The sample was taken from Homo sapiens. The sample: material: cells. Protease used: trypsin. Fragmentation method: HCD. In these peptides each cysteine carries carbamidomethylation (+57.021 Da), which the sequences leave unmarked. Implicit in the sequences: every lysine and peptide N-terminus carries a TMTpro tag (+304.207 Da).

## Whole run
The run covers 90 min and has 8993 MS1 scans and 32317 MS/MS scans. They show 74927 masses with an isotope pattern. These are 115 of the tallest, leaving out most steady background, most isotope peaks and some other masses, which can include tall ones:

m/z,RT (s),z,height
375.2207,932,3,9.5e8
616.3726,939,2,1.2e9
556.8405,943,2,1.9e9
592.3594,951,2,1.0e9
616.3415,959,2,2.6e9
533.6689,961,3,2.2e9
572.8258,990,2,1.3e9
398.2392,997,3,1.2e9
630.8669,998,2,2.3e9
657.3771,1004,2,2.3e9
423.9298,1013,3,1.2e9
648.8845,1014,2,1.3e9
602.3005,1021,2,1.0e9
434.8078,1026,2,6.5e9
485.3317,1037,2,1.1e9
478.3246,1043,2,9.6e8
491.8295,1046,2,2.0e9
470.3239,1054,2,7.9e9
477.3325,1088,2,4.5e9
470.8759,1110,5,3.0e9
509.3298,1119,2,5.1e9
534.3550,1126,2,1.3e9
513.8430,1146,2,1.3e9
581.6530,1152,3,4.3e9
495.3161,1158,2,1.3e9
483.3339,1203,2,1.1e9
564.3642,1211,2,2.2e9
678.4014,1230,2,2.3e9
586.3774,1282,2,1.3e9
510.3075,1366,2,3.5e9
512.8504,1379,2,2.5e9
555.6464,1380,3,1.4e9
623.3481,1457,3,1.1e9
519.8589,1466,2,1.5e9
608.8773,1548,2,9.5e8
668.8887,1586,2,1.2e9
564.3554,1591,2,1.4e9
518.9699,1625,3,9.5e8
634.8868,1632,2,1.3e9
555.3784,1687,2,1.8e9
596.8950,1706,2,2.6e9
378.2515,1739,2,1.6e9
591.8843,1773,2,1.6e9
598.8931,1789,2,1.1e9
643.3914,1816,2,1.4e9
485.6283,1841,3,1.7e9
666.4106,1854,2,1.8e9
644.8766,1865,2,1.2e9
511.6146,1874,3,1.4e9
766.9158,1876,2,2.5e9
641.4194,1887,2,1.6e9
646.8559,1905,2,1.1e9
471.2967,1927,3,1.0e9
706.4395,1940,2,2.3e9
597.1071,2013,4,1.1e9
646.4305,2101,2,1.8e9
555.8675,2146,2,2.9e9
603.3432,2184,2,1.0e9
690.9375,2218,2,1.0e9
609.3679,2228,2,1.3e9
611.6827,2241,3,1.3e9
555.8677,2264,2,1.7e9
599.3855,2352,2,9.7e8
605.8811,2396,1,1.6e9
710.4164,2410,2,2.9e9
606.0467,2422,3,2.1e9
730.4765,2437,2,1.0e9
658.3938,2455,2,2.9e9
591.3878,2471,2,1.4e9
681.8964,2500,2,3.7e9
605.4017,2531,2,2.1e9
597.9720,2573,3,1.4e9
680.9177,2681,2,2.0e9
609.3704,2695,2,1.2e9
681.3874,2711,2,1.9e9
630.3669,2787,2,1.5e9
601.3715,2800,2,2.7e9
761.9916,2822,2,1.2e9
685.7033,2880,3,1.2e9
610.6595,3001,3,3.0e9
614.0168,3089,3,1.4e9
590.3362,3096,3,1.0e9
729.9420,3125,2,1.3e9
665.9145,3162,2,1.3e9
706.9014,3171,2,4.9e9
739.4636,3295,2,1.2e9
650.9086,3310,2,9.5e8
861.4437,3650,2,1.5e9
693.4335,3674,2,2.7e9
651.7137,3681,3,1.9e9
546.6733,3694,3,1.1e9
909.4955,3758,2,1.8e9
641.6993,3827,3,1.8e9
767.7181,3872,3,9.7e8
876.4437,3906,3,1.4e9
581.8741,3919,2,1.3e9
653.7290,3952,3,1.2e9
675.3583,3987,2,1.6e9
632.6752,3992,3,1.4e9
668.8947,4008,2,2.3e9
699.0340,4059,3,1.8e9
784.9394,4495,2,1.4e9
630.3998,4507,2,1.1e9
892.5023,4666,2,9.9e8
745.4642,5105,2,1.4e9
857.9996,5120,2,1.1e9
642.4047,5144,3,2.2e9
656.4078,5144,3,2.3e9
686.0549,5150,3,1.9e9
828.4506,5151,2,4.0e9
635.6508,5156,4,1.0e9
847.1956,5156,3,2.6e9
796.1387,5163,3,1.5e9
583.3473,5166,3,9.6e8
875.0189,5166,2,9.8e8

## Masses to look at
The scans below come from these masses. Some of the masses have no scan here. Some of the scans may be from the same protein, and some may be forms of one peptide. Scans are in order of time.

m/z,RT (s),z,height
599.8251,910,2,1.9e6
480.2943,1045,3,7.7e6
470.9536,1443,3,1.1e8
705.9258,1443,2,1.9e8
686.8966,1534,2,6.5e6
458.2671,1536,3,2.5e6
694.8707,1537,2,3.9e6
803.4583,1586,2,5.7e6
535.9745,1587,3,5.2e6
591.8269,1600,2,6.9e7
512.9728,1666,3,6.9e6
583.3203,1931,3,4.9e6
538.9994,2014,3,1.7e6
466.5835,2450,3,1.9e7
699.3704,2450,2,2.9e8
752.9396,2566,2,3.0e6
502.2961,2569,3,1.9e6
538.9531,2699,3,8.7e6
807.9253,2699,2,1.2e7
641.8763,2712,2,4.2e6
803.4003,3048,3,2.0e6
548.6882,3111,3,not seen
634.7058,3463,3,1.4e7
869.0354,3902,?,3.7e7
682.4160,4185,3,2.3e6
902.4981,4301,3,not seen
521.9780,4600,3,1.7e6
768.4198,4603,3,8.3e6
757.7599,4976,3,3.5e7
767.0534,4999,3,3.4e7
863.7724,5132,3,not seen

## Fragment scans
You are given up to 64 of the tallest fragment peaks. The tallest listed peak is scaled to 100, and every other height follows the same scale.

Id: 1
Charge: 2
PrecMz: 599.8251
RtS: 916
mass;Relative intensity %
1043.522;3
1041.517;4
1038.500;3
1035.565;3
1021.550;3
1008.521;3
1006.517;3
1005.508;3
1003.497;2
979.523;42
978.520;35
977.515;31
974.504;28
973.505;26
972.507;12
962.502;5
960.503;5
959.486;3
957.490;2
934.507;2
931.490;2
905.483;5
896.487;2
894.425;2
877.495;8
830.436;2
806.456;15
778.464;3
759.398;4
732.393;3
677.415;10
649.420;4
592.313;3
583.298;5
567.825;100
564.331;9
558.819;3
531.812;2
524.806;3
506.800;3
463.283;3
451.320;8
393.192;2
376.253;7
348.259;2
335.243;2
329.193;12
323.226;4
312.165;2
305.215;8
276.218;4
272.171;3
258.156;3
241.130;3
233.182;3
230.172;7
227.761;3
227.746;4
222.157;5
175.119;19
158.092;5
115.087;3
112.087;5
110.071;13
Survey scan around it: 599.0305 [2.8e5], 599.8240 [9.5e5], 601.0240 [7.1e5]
Annotation:
mz,ion
567.825,precursor-CH4SO++
175.119,y1
806.456,b5
329.193,y3-CH4SO
677.415,b4
564.331,b3
305.215,intact tag
877.495,b6
376.253,b1
158.092,y1-NH3
112.087,R-NH3 immonium
649.420,a4
759.398,y7-CH4SO
778.464,a5
258.156,y2-CH4SO
1006.517,b7-H2O
463.283,b2
348.259,a1
393.192,y3
Match: ASTLEAM(+15.99)R [99%]

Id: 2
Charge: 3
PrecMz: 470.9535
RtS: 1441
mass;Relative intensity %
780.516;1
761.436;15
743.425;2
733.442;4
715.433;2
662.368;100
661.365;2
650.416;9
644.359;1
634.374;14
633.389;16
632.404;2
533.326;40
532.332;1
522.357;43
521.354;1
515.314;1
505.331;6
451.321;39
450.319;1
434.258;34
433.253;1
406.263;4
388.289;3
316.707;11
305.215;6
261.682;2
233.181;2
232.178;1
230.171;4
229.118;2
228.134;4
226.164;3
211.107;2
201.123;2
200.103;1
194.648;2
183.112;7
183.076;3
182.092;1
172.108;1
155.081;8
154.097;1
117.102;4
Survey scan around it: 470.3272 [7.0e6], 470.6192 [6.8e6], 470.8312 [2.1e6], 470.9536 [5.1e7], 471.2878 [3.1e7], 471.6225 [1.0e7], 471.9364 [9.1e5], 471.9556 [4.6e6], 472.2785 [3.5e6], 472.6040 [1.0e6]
Annotation:
mz,ion
662.368,b3
522.357,y2
533.326,b2
451.321,y1
434.258,b1
633.389,y3-NH3
761.436,b4
634.374,a3
650.416,y3
305.215,intact tag
505.331,a2
733.442,a4
228.134,internal VQ
406.263,a1
226.164,y1++
261.682,y2++
632.404,y3-H2O
211.107,internal VE-H2O
229.118,internal VE
201.123,internal VE-CO
743.425,b4-H2O
644.359,b3-H2O
172.108,internal QA-CO
515.314,b2-H2O
200.103,internal QA
Match: EVEVQAK [99%]

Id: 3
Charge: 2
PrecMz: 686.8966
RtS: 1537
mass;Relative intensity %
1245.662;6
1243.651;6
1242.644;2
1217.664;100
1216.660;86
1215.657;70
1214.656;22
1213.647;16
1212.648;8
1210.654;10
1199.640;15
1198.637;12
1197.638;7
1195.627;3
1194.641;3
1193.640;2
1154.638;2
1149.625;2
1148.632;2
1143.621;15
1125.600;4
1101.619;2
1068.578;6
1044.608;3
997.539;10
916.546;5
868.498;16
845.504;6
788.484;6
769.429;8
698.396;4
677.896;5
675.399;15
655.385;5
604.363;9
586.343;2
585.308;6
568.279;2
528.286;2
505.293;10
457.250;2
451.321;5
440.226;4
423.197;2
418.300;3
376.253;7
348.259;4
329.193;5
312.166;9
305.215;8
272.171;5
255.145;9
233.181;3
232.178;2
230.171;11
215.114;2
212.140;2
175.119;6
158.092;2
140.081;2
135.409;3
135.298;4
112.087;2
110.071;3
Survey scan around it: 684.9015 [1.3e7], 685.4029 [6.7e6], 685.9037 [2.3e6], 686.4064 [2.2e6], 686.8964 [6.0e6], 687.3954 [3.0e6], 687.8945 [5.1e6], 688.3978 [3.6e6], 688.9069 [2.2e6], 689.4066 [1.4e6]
Annotation:
mz,ion
868.498,y9
675.399,b4
997.539,y10
505.293,b2
604.363,b3
255.145,y2-NH3
312.166,y3-NH3
305.215,intact tag
769.429,y8
376.253,b1
175.119,y1
845.504,b6
585.308,y6
788.484,b5
329.193,y3
677.896,precursor-H2O++
916.546,b7
272.171,y2
698.396,y7
348.259,a1
440.226,y4-NH3
1044.608,b8
112.087,R-NH3 immonium
528.286,y5
158.092,y1-NH3
568.279,y6-NH3
1101.619,b9
457.250,y4
Match: AEVALGAQGPR [99%]

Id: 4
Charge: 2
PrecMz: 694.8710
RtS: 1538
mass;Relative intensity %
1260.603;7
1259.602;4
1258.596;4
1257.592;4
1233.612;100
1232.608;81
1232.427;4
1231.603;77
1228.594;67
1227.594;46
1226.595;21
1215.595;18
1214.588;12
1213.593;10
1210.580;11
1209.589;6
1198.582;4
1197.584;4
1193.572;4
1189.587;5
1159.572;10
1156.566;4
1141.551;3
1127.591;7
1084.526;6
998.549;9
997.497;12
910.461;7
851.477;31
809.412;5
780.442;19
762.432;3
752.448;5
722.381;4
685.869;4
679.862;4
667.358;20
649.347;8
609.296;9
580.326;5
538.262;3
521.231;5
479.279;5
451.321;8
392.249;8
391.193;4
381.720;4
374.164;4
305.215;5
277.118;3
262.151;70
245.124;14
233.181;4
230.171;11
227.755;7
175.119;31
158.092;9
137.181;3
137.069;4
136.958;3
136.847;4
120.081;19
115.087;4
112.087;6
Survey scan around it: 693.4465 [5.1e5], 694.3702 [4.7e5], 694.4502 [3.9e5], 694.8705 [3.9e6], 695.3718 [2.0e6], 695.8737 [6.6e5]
Annotation:
mz,ion
262.151,y2
175.119,y1
851.477,b6
667.358,b4
120.081,F immonium
780.442,b5
245.124,y2-NH3
997.497,y9
998.549,b7
609.296,y5
158.092,y1-NH3
392.249,b1
649.347,b4-H2O
1127.591,b8
910.461,y8
112.087,R-NH3 immonium
809.412,y7
305.215,intact tag
580.326,b3
479.279,b2
521.231,y4-NH3
752.448,a5
391.193,y3
722.381,y6
685.869,precursor-H2O++
374.164,y3-NH3
538.262,y4
762.432,b5-H2O
Match: SSTSLAFESR [99%]

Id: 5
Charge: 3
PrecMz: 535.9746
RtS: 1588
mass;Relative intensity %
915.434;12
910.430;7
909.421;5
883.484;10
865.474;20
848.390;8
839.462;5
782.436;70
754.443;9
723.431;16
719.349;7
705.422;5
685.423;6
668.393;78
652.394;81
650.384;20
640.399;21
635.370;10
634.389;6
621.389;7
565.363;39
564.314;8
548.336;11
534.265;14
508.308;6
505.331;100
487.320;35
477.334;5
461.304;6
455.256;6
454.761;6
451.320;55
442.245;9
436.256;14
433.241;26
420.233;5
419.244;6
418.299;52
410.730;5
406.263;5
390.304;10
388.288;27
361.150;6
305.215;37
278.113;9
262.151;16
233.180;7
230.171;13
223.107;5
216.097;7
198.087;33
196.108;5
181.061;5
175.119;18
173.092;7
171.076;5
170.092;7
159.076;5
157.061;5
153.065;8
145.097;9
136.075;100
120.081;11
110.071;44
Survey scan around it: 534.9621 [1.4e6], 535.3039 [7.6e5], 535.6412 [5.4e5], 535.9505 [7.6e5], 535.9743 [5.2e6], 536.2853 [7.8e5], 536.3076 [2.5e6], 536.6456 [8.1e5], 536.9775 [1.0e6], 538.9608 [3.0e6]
Annotation:
mz,ion
505.331,b2
136.075,Y immonium
652.394,y3
668.393,b3
782.436,b4
451.320,y1
418.299,b1
565.363,y2
305.215,intact tag
487.320,b2-H2O
198.087,internal NT-H2O
640.399,a3
865.474,b5-H2O
650.384,b3-H2O
723.431,y4
548.336,y2-NH3
390.304,a1
883.484,b5
635.370,y3-NH3
754.443,a4
278.113,internal YN
145.097,internal TA-CO
216.097,internal NT
173.092,internal TA
634.389,y3-H2O
477.334,a2
159.076,internal AS
705.422,y4-H2O
Match: LSYNTASNK [99%]

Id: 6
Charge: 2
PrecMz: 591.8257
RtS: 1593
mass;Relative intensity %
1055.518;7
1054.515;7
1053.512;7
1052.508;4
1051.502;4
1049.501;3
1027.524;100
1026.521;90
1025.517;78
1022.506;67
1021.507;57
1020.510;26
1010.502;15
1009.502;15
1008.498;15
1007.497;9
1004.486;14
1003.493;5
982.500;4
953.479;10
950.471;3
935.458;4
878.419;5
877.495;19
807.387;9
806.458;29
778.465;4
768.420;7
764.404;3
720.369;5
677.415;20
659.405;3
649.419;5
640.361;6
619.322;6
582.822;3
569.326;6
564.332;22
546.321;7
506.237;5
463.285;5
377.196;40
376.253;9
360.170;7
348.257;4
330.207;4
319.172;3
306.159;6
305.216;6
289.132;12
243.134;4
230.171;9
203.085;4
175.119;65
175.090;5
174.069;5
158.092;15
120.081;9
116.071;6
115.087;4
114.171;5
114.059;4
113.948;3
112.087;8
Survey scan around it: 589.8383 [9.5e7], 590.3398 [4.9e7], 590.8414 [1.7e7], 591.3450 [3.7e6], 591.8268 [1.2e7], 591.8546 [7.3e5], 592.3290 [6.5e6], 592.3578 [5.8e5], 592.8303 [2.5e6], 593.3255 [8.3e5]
Compared with scan 1, the neutral mass is about 16.00 Da lighter. Recurring here: that scan's b1, b2, b3, b4, b5, b6 and y1. Shifted by that mass: that scan's y3 to 377.196.
Annotation:
mz,ion
175.119,y1
377.196,y3
806.458,b5
564.332,b3
677.415,b4
877.495,b6
158.092,y1-NH3
289.132,y2-NH3
376.253,b1
112.087,R-NH3 immonium
360.170,y3-NH3
546.321,b3-H2O
305.216,intact tag
619.322,y5
306.159,y2
720.369,y6
463.285,b2
506.237,y4
649.419,a4
348.257,a1
778.465,a5
659.405,b4-H2O
582.822,precursor-H2O++
Match: ASTLEAMR [99%]

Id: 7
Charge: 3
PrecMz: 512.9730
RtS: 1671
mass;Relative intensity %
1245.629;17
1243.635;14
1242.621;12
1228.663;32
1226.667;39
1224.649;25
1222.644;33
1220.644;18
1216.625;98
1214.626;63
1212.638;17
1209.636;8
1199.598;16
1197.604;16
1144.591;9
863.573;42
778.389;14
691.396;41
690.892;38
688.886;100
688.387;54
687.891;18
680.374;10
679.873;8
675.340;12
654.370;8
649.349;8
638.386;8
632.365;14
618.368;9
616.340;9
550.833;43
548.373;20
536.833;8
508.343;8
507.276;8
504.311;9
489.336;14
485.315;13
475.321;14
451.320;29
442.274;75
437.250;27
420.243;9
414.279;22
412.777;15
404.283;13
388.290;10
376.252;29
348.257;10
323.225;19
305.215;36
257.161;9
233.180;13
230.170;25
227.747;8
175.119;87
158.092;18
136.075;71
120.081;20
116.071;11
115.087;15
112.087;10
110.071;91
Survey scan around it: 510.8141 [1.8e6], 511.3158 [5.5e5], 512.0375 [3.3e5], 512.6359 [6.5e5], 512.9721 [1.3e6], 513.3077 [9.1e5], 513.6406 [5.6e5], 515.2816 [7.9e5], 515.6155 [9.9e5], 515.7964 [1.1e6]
Annotation:
mz,ion
175.119,y1
136.075,Y immonium
550.833,b4++
305.215,intact tag
437.250,y3
120.081,F immonium
158.092,y1-NH3
412.777,b2++
632.365,b5++
112.087,R-NH3 immonium
257.161,y2-NH3
Match: SKFEYVR [90%]

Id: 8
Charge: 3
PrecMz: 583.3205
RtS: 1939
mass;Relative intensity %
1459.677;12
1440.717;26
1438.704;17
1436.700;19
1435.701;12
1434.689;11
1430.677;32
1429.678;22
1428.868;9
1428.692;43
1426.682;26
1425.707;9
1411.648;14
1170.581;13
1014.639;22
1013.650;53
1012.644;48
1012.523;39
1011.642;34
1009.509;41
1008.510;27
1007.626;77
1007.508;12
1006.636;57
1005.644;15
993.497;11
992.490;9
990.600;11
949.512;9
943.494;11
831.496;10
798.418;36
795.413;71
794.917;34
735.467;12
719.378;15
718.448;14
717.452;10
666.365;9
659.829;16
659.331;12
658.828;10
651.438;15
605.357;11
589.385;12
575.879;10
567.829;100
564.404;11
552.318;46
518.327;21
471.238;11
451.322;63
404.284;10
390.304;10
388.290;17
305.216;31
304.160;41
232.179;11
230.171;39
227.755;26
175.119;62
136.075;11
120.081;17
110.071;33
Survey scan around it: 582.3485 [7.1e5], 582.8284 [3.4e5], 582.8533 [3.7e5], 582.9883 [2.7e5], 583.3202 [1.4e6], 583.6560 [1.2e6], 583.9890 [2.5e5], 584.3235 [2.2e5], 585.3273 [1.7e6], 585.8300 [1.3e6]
Annotation: none
Match: unassigned

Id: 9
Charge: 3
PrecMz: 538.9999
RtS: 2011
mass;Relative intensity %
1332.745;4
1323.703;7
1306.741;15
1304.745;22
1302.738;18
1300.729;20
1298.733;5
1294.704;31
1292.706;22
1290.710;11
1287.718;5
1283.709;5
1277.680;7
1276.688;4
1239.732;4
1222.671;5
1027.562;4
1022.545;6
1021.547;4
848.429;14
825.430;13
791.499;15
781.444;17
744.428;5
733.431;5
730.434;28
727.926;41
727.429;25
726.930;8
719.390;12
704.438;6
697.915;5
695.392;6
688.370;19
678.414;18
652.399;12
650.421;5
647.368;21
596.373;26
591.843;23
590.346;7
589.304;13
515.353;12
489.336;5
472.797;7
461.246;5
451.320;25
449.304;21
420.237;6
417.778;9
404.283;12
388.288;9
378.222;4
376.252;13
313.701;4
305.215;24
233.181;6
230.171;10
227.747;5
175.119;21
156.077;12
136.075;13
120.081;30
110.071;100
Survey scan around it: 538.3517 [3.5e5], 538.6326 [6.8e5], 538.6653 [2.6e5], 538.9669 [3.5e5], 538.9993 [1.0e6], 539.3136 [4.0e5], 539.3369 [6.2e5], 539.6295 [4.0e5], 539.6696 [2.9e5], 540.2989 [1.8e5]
Annotation:
mz,ion
451.320,y1
305.215,intact tag
781.444,b4
136.075,Y immonium
376.252,b1
652.399,b3
417.778,y4++
704.438,y3-NH3
1239.732,y7
Match: AYIEINRK [90%]

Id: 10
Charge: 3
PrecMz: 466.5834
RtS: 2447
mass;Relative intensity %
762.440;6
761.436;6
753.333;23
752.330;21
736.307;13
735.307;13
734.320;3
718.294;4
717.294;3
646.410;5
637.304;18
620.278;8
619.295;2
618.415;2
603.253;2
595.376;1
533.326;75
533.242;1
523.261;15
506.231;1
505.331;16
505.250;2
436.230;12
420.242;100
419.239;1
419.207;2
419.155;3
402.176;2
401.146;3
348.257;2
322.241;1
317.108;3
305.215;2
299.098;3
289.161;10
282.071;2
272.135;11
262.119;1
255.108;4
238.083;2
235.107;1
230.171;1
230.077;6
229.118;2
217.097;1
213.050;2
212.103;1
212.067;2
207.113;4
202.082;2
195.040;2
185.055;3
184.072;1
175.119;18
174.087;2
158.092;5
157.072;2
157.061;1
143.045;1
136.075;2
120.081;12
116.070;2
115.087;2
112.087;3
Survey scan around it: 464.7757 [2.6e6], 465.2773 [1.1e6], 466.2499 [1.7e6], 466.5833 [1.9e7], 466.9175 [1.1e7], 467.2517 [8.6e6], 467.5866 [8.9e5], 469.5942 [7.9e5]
Annotation:
mz,ion
420.242,b1
533.326,b2
752.330,y6
637.304,y5
175.119,y1
505.331,a2
523.261,y4
735.307,y6-NH3
120.081,F immonium
436.230,y3
272.135,y2-NH3
289.161,y2
620.278,y5-NH3
230.077,internal DN
761.436,b4
646.410,b3
158.092,y1-NH3
207.113,internal SF-CO
112.087,R-NH3 immonium
299.098,internal DNS-H2O
734.320,y6-H2O
317.108,internal DNS
202.082,internal NS
419.207,y3-NH3
305.215,intact tag
229.118,internal ID
618.415,a3
505.250,y4-H2O
619.295,y5-H2O
174.087,internal NS-CO
506.231,y4-NH3
235.107,internal SF
262.119,internal FN
184.072,internal NS-H2O
217.097,internal SF-H2O
Match: DLIDNSFNR [99%]

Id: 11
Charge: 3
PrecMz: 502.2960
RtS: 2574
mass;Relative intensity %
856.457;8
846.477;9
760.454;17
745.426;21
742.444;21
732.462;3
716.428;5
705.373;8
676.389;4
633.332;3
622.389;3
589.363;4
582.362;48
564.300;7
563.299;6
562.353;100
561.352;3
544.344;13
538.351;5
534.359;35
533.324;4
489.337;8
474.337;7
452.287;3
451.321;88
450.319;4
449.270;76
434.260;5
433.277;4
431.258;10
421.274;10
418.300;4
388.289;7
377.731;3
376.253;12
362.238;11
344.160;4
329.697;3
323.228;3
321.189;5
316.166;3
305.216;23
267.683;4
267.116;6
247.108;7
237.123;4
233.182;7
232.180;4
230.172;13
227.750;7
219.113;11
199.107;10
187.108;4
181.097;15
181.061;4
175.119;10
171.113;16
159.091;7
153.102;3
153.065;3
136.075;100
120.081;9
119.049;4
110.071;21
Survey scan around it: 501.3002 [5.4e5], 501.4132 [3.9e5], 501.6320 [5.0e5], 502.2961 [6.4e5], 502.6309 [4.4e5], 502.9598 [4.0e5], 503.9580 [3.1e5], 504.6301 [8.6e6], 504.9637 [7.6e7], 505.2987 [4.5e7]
Annotation:
mz,ion
562.353,b3
136.075,Y immonium
451.321,y1
449.270,b2
582.362,y2
534.359,a3
305.216,intact tag
742.444,b5-H2O
745.426,y3
760.454,b5
171.113,internal PT-CO
181.097,internal PT-H2O
544.344,b3-H2O
362.238,b1
199.107,internal PT
421.274,a2
431.258,b2-H2O
846.477,y4
732.462,a5
Match: GSIPTYMK [99%]

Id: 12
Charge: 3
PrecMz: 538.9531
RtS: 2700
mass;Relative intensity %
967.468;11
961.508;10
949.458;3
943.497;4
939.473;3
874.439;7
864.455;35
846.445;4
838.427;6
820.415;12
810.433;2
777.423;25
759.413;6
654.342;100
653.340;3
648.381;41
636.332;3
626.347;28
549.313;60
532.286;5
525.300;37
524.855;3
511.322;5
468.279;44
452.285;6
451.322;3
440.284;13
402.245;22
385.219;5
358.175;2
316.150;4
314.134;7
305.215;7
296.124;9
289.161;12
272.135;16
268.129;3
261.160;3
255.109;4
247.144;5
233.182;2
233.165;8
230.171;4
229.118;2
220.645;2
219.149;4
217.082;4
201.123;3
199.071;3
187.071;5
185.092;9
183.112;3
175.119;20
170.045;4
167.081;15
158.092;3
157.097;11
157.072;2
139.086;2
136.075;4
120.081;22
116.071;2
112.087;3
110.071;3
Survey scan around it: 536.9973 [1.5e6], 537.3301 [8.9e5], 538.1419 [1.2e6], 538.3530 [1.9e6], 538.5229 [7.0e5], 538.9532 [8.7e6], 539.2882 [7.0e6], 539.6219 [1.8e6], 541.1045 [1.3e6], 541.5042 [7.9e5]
Annotation:
mz,ion
654.342,b3
549.313,y4
468.279,b1
648.381,y5
525.300,b2
864.455,y7
626.347,a3
777.423,y6
120.081,F immonium
402.245,y3
175.119,y1
272.135,y2-NH3
167.081,internal PS-H2O
440.284,a1
820.415,b5-H2O
289.161,y2
157.097,internal PS-CO
967.468,b6
961.508,y8
296.124,internal EPS-H2O
185.092,internal PS
233.165,internal FI-CO
305.215,intact tag
314.134,internal EPS
759.413,y6-H2O
838.427,b5
247.144,internal VF
532.286,y4-NH3
385.219,y3-NH3
187.071,internal GE
846.445,y7-H2O
219.149,internal VF-CO
217.082,internal SE
316.150,internal SEV
136.075,Y immonium
943.497,y8-H2O
949.458,b6-H2O
939.473,a6
158.092,y1-NH3
112.087,R-NH3 immonium
199.071,internal SE-H2O
201.123,internal EV-CO
261.160,internal FI
636.332,b3-H2O
229.118,internal EV
810.433,a5
Match: YGEPSEVFINR [99%]

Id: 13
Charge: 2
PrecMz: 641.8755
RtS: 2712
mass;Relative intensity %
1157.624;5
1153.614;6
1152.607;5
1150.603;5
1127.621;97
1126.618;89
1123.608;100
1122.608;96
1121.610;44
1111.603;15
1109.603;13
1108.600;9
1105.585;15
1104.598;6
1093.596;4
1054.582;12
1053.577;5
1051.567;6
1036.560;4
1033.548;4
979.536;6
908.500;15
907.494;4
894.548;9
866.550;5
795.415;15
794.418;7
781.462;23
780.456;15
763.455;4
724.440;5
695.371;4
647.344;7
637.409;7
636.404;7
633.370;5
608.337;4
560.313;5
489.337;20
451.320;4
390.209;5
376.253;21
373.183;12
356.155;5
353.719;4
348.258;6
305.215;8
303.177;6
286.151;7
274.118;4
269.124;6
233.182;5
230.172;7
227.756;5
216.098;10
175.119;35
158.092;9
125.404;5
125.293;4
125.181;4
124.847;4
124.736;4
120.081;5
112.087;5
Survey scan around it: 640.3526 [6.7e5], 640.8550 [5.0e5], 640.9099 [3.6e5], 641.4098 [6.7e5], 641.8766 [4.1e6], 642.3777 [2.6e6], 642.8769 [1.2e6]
Annotation:
mz,ion
175.119,y1
376.253,b1
489.337,b2
780.456,b5
373.183,y3-NH3
158.092,y1-NH3
305.215,intact tag
286.151,y2-NH3
794.418,y7
636.404,b3
647.344,y6
348.258,a1
303.177,y2
112.087,R-NH3 immonium
560.313,y5
120.081,F immonium
633.370,precursor-NH3++
390.209,y3
907.494,y8
Match: AIFSGISQR [99%]

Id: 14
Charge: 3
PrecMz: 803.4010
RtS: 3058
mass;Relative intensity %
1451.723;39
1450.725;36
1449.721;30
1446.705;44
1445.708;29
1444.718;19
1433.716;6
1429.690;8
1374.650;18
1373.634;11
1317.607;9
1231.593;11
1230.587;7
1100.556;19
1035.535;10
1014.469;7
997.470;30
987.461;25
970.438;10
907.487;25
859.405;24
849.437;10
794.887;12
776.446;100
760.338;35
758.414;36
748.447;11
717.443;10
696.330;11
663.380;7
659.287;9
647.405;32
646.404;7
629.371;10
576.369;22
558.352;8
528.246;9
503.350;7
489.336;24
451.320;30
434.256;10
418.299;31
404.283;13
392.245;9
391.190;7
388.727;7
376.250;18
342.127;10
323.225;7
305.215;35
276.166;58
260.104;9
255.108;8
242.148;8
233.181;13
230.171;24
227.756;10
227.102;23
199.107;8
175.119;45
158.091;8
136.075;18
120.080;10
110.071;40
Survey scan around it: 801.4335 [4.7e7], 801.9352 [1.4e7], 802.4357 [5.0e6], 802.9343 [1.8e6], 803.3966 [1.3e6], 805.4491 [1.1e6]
Annotation:
mz,ion
776.446,b5
276.166,y2
175.119,y1
110.071,H immonium
305.215,intact tag
760.338,y6
647.405,b4
418.299,b1
987.461,y8
907.487,b6
489.336,b2
859.405,y7
576.369,b3
1100.556,y9
1373.634,y12
748.447,a5
1035.535,b7
970.438,y8-NH3
659.287,y5
260.104,internal MQ
528.246,y4
242.148,internal LQ
158.091,y1-NH3
558.352,b3-H2O
391.190,y3
Match: LASAEMQGSELQVTMHDTR [99%]

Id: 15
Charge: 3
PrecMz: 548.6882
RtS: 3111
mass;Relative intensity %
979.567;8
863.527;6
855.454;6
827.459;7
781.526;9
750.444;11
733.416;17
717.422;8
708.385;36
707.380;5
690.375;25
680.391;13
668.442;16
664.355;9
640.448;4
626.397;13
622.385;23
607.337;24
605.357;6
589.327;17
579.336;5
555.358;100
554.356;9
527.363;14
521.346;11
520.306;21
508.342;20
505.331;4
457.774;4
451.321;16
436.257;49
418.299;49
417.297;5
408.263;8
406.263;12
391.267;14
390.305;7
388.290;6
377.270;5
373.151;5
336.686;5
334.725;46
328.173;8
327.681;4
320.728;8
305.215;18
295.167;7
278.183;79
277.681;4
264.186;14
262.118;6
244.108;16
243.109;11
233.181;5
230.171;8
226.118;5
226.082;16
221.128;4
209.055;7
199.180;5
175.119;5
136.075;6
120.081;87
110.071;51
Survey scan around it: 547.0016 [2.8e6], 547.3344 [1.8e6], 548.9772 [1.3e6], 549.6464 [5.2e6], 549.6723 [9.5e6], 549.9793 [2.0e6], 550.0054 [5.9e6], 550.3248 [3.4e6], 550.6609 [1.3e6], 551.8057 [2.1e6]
Annotation:
mz,ion
555.358,b2
278.183,b2++
110.071,H immonium
418.299,b1
334.725,b3++
622.385,y3
508.342,y2
305.215,intact tag
733.416,y4-NH3
451.321,y1
668.442,b3
391.267,b4++
527.363,a2
750.444,y4
243.109,internal QN
781.526,b4
390.305,a1
863.527,y5
605.357,y3-NH3
640.448,a3
Match: LHILLQNGK [99%]

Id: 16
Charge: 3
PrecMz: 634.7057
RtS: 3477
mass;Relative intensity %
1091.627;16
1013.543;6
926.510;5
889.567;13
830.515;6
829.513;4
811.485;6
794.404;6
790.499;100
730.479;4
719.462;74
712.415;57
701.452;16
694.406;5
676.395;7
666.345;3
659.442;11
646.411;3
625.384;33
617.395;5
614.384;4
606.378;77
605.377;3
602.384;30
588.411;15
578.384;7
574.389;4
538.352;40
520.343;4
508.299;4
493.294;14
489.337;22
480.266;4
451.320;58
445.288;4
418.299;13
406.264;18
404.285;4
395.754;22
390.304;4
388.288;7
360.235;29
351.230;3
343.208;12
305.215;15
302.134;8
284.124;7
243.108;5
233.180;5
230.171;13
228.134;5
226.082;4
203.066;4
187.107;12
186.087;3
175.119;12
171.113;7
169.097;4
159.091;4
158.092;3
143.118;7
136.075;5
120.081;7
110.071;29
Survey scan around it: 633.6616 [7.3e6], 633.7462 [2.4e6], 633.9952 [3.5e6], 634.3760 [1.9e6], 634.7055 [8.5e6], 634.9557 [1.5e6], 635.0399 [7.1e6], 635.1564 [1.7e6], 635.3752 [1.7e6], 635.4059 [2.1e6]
Annotation:
mz,ion
790.499,b5
606.378,b3
719.462,b4
451.320,y1
712.415,y4
538.352,y2
625.384,y3
406.264,b1
701.452,b4-H2O
1091.627,b8
305.215,intact tag
493.294,b2
889.567,b6
187.107,internal VS
302.134,internal VSD
143.118,internal AV-CO
578.384,a3
171.113,internal AV
284.124,internal VSD-H2O
1013.543,y7
811.485,y5
694.406,y4-H2O
926.510,y6
203.066,internal SD
169.097,internal VS-H2O
520.343,y2-H2O
Match: TSILAVSDVSSSK [99%]

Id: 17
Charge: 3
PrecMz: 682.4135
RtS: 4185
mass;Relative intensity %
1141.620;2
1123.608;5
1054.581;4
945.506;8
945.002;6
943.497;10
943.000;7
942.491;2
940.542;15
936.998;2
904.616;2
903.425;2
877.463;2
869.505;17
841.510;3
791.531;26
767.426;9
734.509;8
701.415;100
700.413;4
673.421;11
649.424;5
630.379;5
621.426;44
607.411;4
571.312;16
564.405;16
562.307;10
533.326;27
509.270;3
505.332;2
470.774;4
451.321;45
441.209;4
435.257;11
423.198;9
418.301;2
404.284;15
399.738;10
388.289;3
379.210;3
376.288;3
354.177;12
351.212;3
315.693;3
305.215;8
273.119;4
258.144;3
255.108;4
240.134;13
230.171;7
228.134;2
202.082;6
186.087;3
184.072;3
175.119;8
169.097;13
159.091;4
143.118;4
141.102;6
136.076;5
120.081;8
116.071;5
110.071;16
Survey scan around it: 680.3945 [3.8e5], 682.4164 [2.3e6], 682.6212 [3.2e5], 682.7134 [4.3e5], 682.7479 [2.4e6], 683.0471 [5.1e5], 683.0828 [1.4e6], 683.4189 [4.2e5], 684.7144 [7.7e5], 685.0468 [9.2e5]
Annotation:
mz,ion
701.415,b4
451.321,y1
621.426,y3
533.326,b2
791.531,y5
869.505,b6
564.405,y2
404.284,b1
940.542,b7
240.134,internal APA
169.097,internal PA
354.177,internal PAAN
673.421,a4
734.509,y4
305.215,intact tag
141.102,internal PA-CO
202.082,internal NS
1123.608,b9-H2O
630.379,b3
441.209,internal PAANS
1054.581,b8
255.108,internal ANS-H2O
273.119,internal ANS
841.510,a6
186.087,internal AN
376.288,a1
258.144,internal SLG
184.072,internal NS-H2O
1141.620,b9
904.616,y6
505.332,a2
228.134,internal GLG
Match: VEPAPAANSLGLGLK [99%]

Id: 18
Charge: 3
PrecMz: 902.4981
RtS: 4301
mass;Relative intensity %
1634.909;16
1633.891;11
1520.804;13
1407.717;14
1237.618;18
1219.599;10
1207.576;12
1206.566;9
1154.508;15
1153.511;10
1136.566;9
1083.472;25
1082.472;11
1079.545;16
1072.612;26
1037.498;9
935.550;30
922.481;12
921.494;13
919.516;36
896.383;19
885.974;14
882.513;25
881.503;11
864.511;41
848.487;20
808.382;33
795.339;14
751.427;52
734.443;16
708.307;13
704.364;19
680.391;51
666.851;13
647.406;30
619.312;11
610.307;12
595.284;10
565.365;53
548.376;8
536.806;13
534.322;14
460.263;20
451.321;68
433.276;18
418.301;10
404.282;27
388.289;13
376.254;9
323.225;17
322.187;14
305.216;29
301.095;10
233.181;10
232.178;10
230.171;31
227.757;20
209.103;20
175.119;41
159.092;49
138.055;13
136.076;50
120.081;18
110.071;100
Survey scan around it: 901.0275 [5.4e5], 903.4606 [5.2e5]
Annotation:
mz,ion
110.071,H immonium
451.321,y1
565.365,y2
751.427,y4
680.391,y3
864.511,y5
919.516,b6
647.406,b3
935.550,y6
305.216,intact tag
1072.612,y7
209.103,internal HA
848.487,b5
433.276,b1
1237.618,b9
1079.545,b7
734.443,b4
1407.717,b11
885.974,b14++
534.322,b2
322.187,internal IHA
1520.804,b12
536.806,y7++
921.494,b15++
1633.891,b13
1219.599,b9-H2O
1136.566,b8
Match: QTISNACGTIGLIHAIAN(+0.98)NK [98%]

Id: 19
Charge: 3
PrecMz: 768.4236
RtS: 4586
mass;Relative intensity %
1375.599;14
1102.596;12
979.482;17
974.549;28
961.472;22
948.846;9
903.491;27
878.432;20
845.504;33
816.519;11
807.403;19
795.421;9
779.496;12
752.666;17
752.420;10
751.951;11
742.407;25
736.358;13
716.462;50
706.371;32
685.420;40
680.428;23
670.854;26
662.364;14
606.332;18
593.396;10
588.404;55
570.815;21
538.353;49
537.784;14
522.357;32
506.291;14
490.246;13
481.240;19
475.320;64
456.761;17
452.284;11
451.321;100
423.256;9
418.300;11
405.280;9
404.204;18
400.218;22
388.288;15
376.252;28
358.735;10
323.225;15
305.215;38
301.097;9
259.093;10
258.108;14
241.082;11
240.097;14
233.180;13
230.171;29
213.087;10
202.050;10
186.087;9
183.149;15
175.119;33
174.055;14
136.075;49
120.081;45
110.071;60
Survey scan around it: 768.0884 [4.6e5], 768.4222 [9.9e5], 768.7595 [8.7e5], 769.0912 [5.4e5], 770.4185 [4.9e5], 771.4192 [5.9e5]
Annotation:
mz,ion
451.321,y1
475.320,b2
588.404,b3
716.462,b4
538.353,y2
120.081,F immonium
685.420,y3
305.215,intact tag
845.504,b5
974.549,b6
376.252,b1
903.491,y4
Match: AVLQEEQANLW(+31.99)FSK [90%]

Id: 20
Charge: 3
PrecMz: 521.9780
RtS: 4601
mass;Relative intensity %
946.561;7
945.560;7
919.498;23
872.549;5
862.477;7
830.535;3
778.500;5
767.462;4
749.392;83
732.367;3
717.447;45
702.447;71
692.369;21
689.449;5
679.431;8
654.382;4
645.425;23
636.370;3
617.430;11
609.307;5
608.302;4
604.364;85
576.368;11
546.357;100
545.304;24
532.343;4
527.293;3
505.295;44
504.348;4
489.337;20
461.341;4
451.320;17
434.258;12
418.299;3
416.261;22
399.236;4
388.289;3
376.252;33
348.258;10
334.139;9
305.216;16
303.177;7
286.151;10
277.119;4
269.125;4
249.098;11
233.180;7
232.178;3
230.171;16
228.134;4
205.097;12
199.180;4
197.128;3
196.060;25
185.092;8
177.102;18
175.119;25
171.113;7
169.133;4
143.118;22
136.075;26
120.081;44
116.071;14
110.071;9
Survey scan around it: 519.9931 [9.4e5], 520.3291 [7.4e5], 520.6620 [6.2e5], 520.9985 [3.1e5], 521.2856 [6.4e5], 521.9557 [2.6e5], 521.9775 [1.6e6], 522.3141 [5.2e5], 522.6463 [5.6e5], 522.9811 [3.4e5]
Annotation:
mz,ion
546.357,b3
749.392,y6
702.447,b5
120.081,F immonium
376.252,b1
175.119,y1
545.304,y4
645.425,b4
919.498,y8
416.261,y3
143.118,internal IG-CO
692.369,y5
489.337,b2
177.102,internal GF-CO
305.216,intact tag
205.097,internal GF
617.430,a4
348.258,a1
286.151,y2-NH3
334.139,internal GFE
303.177,y2
171.113,internal IG
862.477,y7
872.549,b7
399.236,y3-NH3
277.119,internal FE
228.134,internal GLG
461.341,a2
527.293,y4-H2O
732.367,y6-NH3
Match: AIGVGLGFELQR [99%]

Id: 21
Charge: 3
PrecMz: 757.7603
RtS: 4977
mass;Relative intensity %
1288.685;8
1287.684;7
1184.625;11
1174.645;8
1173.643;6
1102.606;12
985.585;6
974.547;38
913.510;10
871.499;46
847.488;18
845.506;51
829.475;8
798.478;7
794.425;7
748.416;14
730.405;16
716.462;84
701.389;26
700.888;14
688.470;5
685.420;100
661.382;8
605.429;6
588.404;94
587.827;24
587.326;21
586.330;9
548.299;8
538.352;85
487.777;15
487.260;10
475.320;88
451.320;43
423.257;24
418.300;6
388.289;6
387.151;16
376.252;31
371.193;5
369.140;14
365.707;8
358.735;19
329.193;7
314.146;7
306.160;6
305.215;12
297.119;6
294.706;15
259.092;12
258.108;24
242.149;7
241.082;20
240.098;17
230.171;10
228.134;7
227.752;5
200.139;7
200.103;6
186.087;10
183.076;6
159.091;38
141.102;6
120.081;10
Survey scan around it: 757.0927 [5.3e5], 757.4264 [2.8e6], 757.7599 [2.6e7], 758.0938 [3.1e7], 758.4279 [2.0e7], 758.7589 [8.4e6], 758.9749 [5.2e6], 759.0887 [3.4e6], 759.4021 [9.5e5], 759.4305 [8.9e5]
Against scan 19, this peptide measures about 31.99 Da lighter. Recurring here: scan 19's b2, b3, b4, b5, b6, y1, y2 and y3. Shifted by that mass: scan 19's y4 to 871.499.
Annotation:
mz,ion
685.420,y3
588.404,b3
475.320,b2
538.352,y2
716.462,b4
845.506,b5
871.499,y4
451.320,y1
974.547,b6
159.091,W immonium
376.252,b1
258.108,internal QE
241.082,internal EE-H2O
240.098,internal QE-H2O
387.151,internal QEE
369.140,internal QEE-H2O
259.092,internal EE
1102.606,b7
305.215,intact tag
186.087,internal AN
120.081,F immonium
1288.685,b9 isotope
1174.645,b8 isotope
242.149,internal LQ
200.139,internal NL-CO
228.134,internal NL
314.146,internal QAN
1287.684,b9
1173.643,b8
200.103,internal QA
688.470,a4
371.193,internal LQE
Match: AVLQEEQANLWFSK [99%]

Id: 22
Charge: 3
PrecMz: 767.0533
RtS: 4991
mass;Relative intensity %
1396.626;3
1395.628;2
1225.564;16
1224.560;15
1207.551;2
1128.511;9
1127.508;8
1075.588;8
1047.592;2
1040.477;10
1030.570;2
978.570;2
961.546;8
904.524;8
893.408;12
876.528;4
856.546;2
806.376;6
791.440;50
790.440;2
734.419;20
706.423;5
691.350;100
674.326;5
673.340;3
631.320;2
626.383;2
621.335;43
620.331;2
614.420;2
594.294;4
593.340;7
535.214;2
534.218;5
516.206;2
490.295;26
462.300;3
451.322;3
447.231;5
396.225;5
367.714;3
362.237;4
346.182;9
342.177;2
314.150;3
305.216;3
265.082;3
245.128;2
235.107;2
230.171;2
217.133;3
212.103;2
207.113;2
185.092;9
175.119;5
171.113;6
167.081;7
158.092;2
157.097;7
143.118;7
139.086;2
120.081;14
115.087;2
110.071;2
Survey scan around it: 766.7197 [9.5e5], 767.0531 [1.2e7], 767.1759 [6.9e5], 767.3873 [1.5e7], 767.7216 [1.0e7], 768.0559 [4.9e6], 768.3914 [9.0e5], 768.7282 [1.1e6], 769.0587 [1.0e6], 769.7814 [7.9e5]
Annotation:
mz,ion
691.350,y7
791.440,b5
621.335,b3
490.295,b2
734.419,b4
1225.564,y12 isotope
1224.560,y12
120.081,F immonium
893.408,y9
1040.477,y10
346.182,y4
1128.511,y11 isotope
185.092,internal PS
961.546,b7
1075.588,b8
1127.508,y11
904.524,b6
593.340,a3
157.097,internal PS-CO
143.118,internal LG-CO
167.081,internal PS-H2O
171.113,internal LG
806.376,y8
447.231,y5
534.218,internal PSFSD
706.423,a4
674.326,y7-NH3
175.119,y1
594.294,y6
362.237,b1
876.528,a6
217.133,internal PF-CO
462.300,a2
673.340,y7-H2O
305.216,intact tag
1396.626,y14 isotope
245.128,internal PF
207.113,internal SF-CO
158.092,y1-NH3
212.103,internal NP
1047.592,a8
235.107,internal SF
1395.628,y14
342.177,internal GLGN
Match: GQMLGLGNPSFSDPFTGGGR [99%]

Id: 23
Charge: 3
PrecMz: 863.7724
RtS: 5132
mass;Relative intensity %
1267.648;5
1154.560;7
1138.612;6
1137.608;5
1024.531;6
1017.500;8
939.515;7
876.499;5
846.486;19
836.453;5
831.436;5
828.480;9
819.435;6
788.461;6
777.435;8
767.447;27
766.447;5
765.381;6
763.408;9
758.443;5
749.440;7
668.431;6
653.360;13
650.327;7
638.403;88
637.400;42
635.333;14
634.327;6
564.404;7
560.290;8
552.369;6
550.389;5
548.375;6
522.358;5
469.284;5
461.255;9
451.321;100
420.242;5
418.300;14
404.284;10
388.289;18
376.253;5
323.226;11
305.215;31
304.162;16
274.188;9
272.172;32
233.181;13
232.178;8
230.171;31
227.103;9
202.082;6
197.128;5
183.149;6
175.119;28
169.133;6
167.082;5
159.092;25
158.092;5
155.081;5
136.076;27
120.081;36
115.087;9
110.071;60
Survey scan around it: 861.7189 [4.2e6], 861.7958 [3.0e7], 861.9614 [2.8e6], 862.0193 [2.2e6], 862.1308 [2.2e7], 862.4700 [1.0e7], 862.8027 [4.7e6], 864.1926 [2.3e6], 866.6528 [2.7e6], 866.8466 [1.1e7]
Annotation:
mz,ion
110.071,H immonium
120.081,F immonium
175.119,y1
159.092,W immonium
304.162,y2
653.360,b3
1017.500,y9
1154.560,y10
634.327,y11++
1267.648,y11
158.092,y1-NH3
831.436,y7
Match: FSNPCILWLHADQ(+0.98)AVLDER [45%]; none of these [55%]

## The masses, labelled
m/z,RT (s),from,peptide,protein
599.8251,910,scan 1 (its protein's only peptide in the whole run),ASTLEAM(+15.99)R,MAPK3 (rests on one peptide)
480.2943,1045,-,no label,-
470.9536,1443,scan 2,EVEVQAK,FTSJ3
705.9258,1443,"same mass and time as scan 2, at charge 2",EVEVQAK,FTSJ3
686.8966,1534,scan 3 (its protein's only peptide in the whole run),AEVALGAQGPR,SCARF2 (rests on one peptide)
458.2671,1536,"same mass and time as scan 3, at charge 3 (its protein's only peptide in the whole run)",AEVALGAQGPR,SCARF2 (rests on one peptide)
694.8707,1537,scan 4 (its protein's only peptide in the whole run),SSTSLAFESR,SPECC1 (rests on one peptide)
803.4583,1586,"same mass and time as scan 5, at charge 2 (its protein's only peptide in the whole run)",LSYNTASNK,RPL34 (rests on one peptide)
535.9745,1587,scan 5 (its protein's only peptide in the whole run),LSYNTASNK,RPL34 (rests on one peptide)
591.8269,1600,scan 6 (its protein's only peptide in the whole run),ASTLEAMR,MAPK3 (rests on one peptide)
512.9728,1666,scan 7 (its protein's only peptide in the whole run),SKFEYVR,THG1L (rests on one peptide)
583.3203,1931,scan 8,no label,-
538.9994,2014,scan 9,AYIEINRK,ZNF638
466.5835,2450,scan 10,DLIDNSFNR,FTSJ3
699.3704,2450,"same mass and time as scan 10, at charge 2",DLIDNSFNR,FTSJ3
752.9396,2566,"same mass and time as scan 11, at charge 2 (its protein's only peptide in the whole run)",GSIPTYMK,STK38L (rests on one peptide)
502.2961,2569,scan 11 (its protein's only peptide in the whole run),GSIPTYMK,STK38L (rests on one peptide)
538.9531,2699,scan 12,YGEPSEVFINR,PSPC1
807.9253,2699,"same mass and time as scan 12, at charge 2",YGEPSEVFINR,PSPC1
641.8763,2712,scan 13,AIFSGISQR,KMT2D
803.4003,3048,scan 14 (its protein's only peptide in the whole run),LASAEMQGSELQVTMHDTR,BCAM (rests on one peptide)
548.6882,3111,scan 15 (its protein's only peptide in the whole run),LHILLQNGK,MRS2 (rests on one peptide)
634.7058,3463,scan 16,TSILAVSDVSSSK,ZNF638
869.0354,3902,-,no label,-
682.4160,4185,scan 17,VEPAPAANSLGLGLK,KMT2D
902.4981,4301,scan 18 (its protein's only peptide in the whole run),QTISNACGTIGLIHAIAN(+0.98)NK,UCHL3 (rests on one peptide)
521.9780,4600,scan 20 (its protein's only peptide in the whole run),AIGVGLGFELQR,AASDHPPT (rests on one peptide)
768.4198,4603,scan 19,AVLQEEQANLW(+31.99)FSK,FTSJ3
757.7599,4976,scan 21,AVLQEEQANLWFSK,FTSJ3
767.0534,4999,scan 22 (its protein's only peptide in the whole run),GQMLGLGNPSFSDPFTGGGR,PLAA (rests on one peptide)
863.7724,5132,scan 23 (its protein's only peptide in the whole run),FSNPCILWLHADQ(+0.98)AVLDER (only a guess),"TRIT1, if the peptide is right (rests on one peptide)"

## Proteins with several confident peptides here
- Scans 2, 10, 19 and 21: 3 peptides of pre-rRNA 2'-O-ribose RNA methyltransferase FTSJ3 (FTSJ3, Q8IY81). These scans cover residues 219-225, 519-532 and 683-691 of its 847 residues.
- Scans 9 and 16: 2 peptides of Zinc finger protein 638 (ZNF638, Q14966). These scans cover residues 944-951 and 1379-1391 of its 1978 residues.
- Scans 13 and 17: 2 peptides of Histone-lysine N-methyltransferase 2D (KMT2D, O14686). These scans cover residues 163-171 and 3141-3155 of its 5537 residues.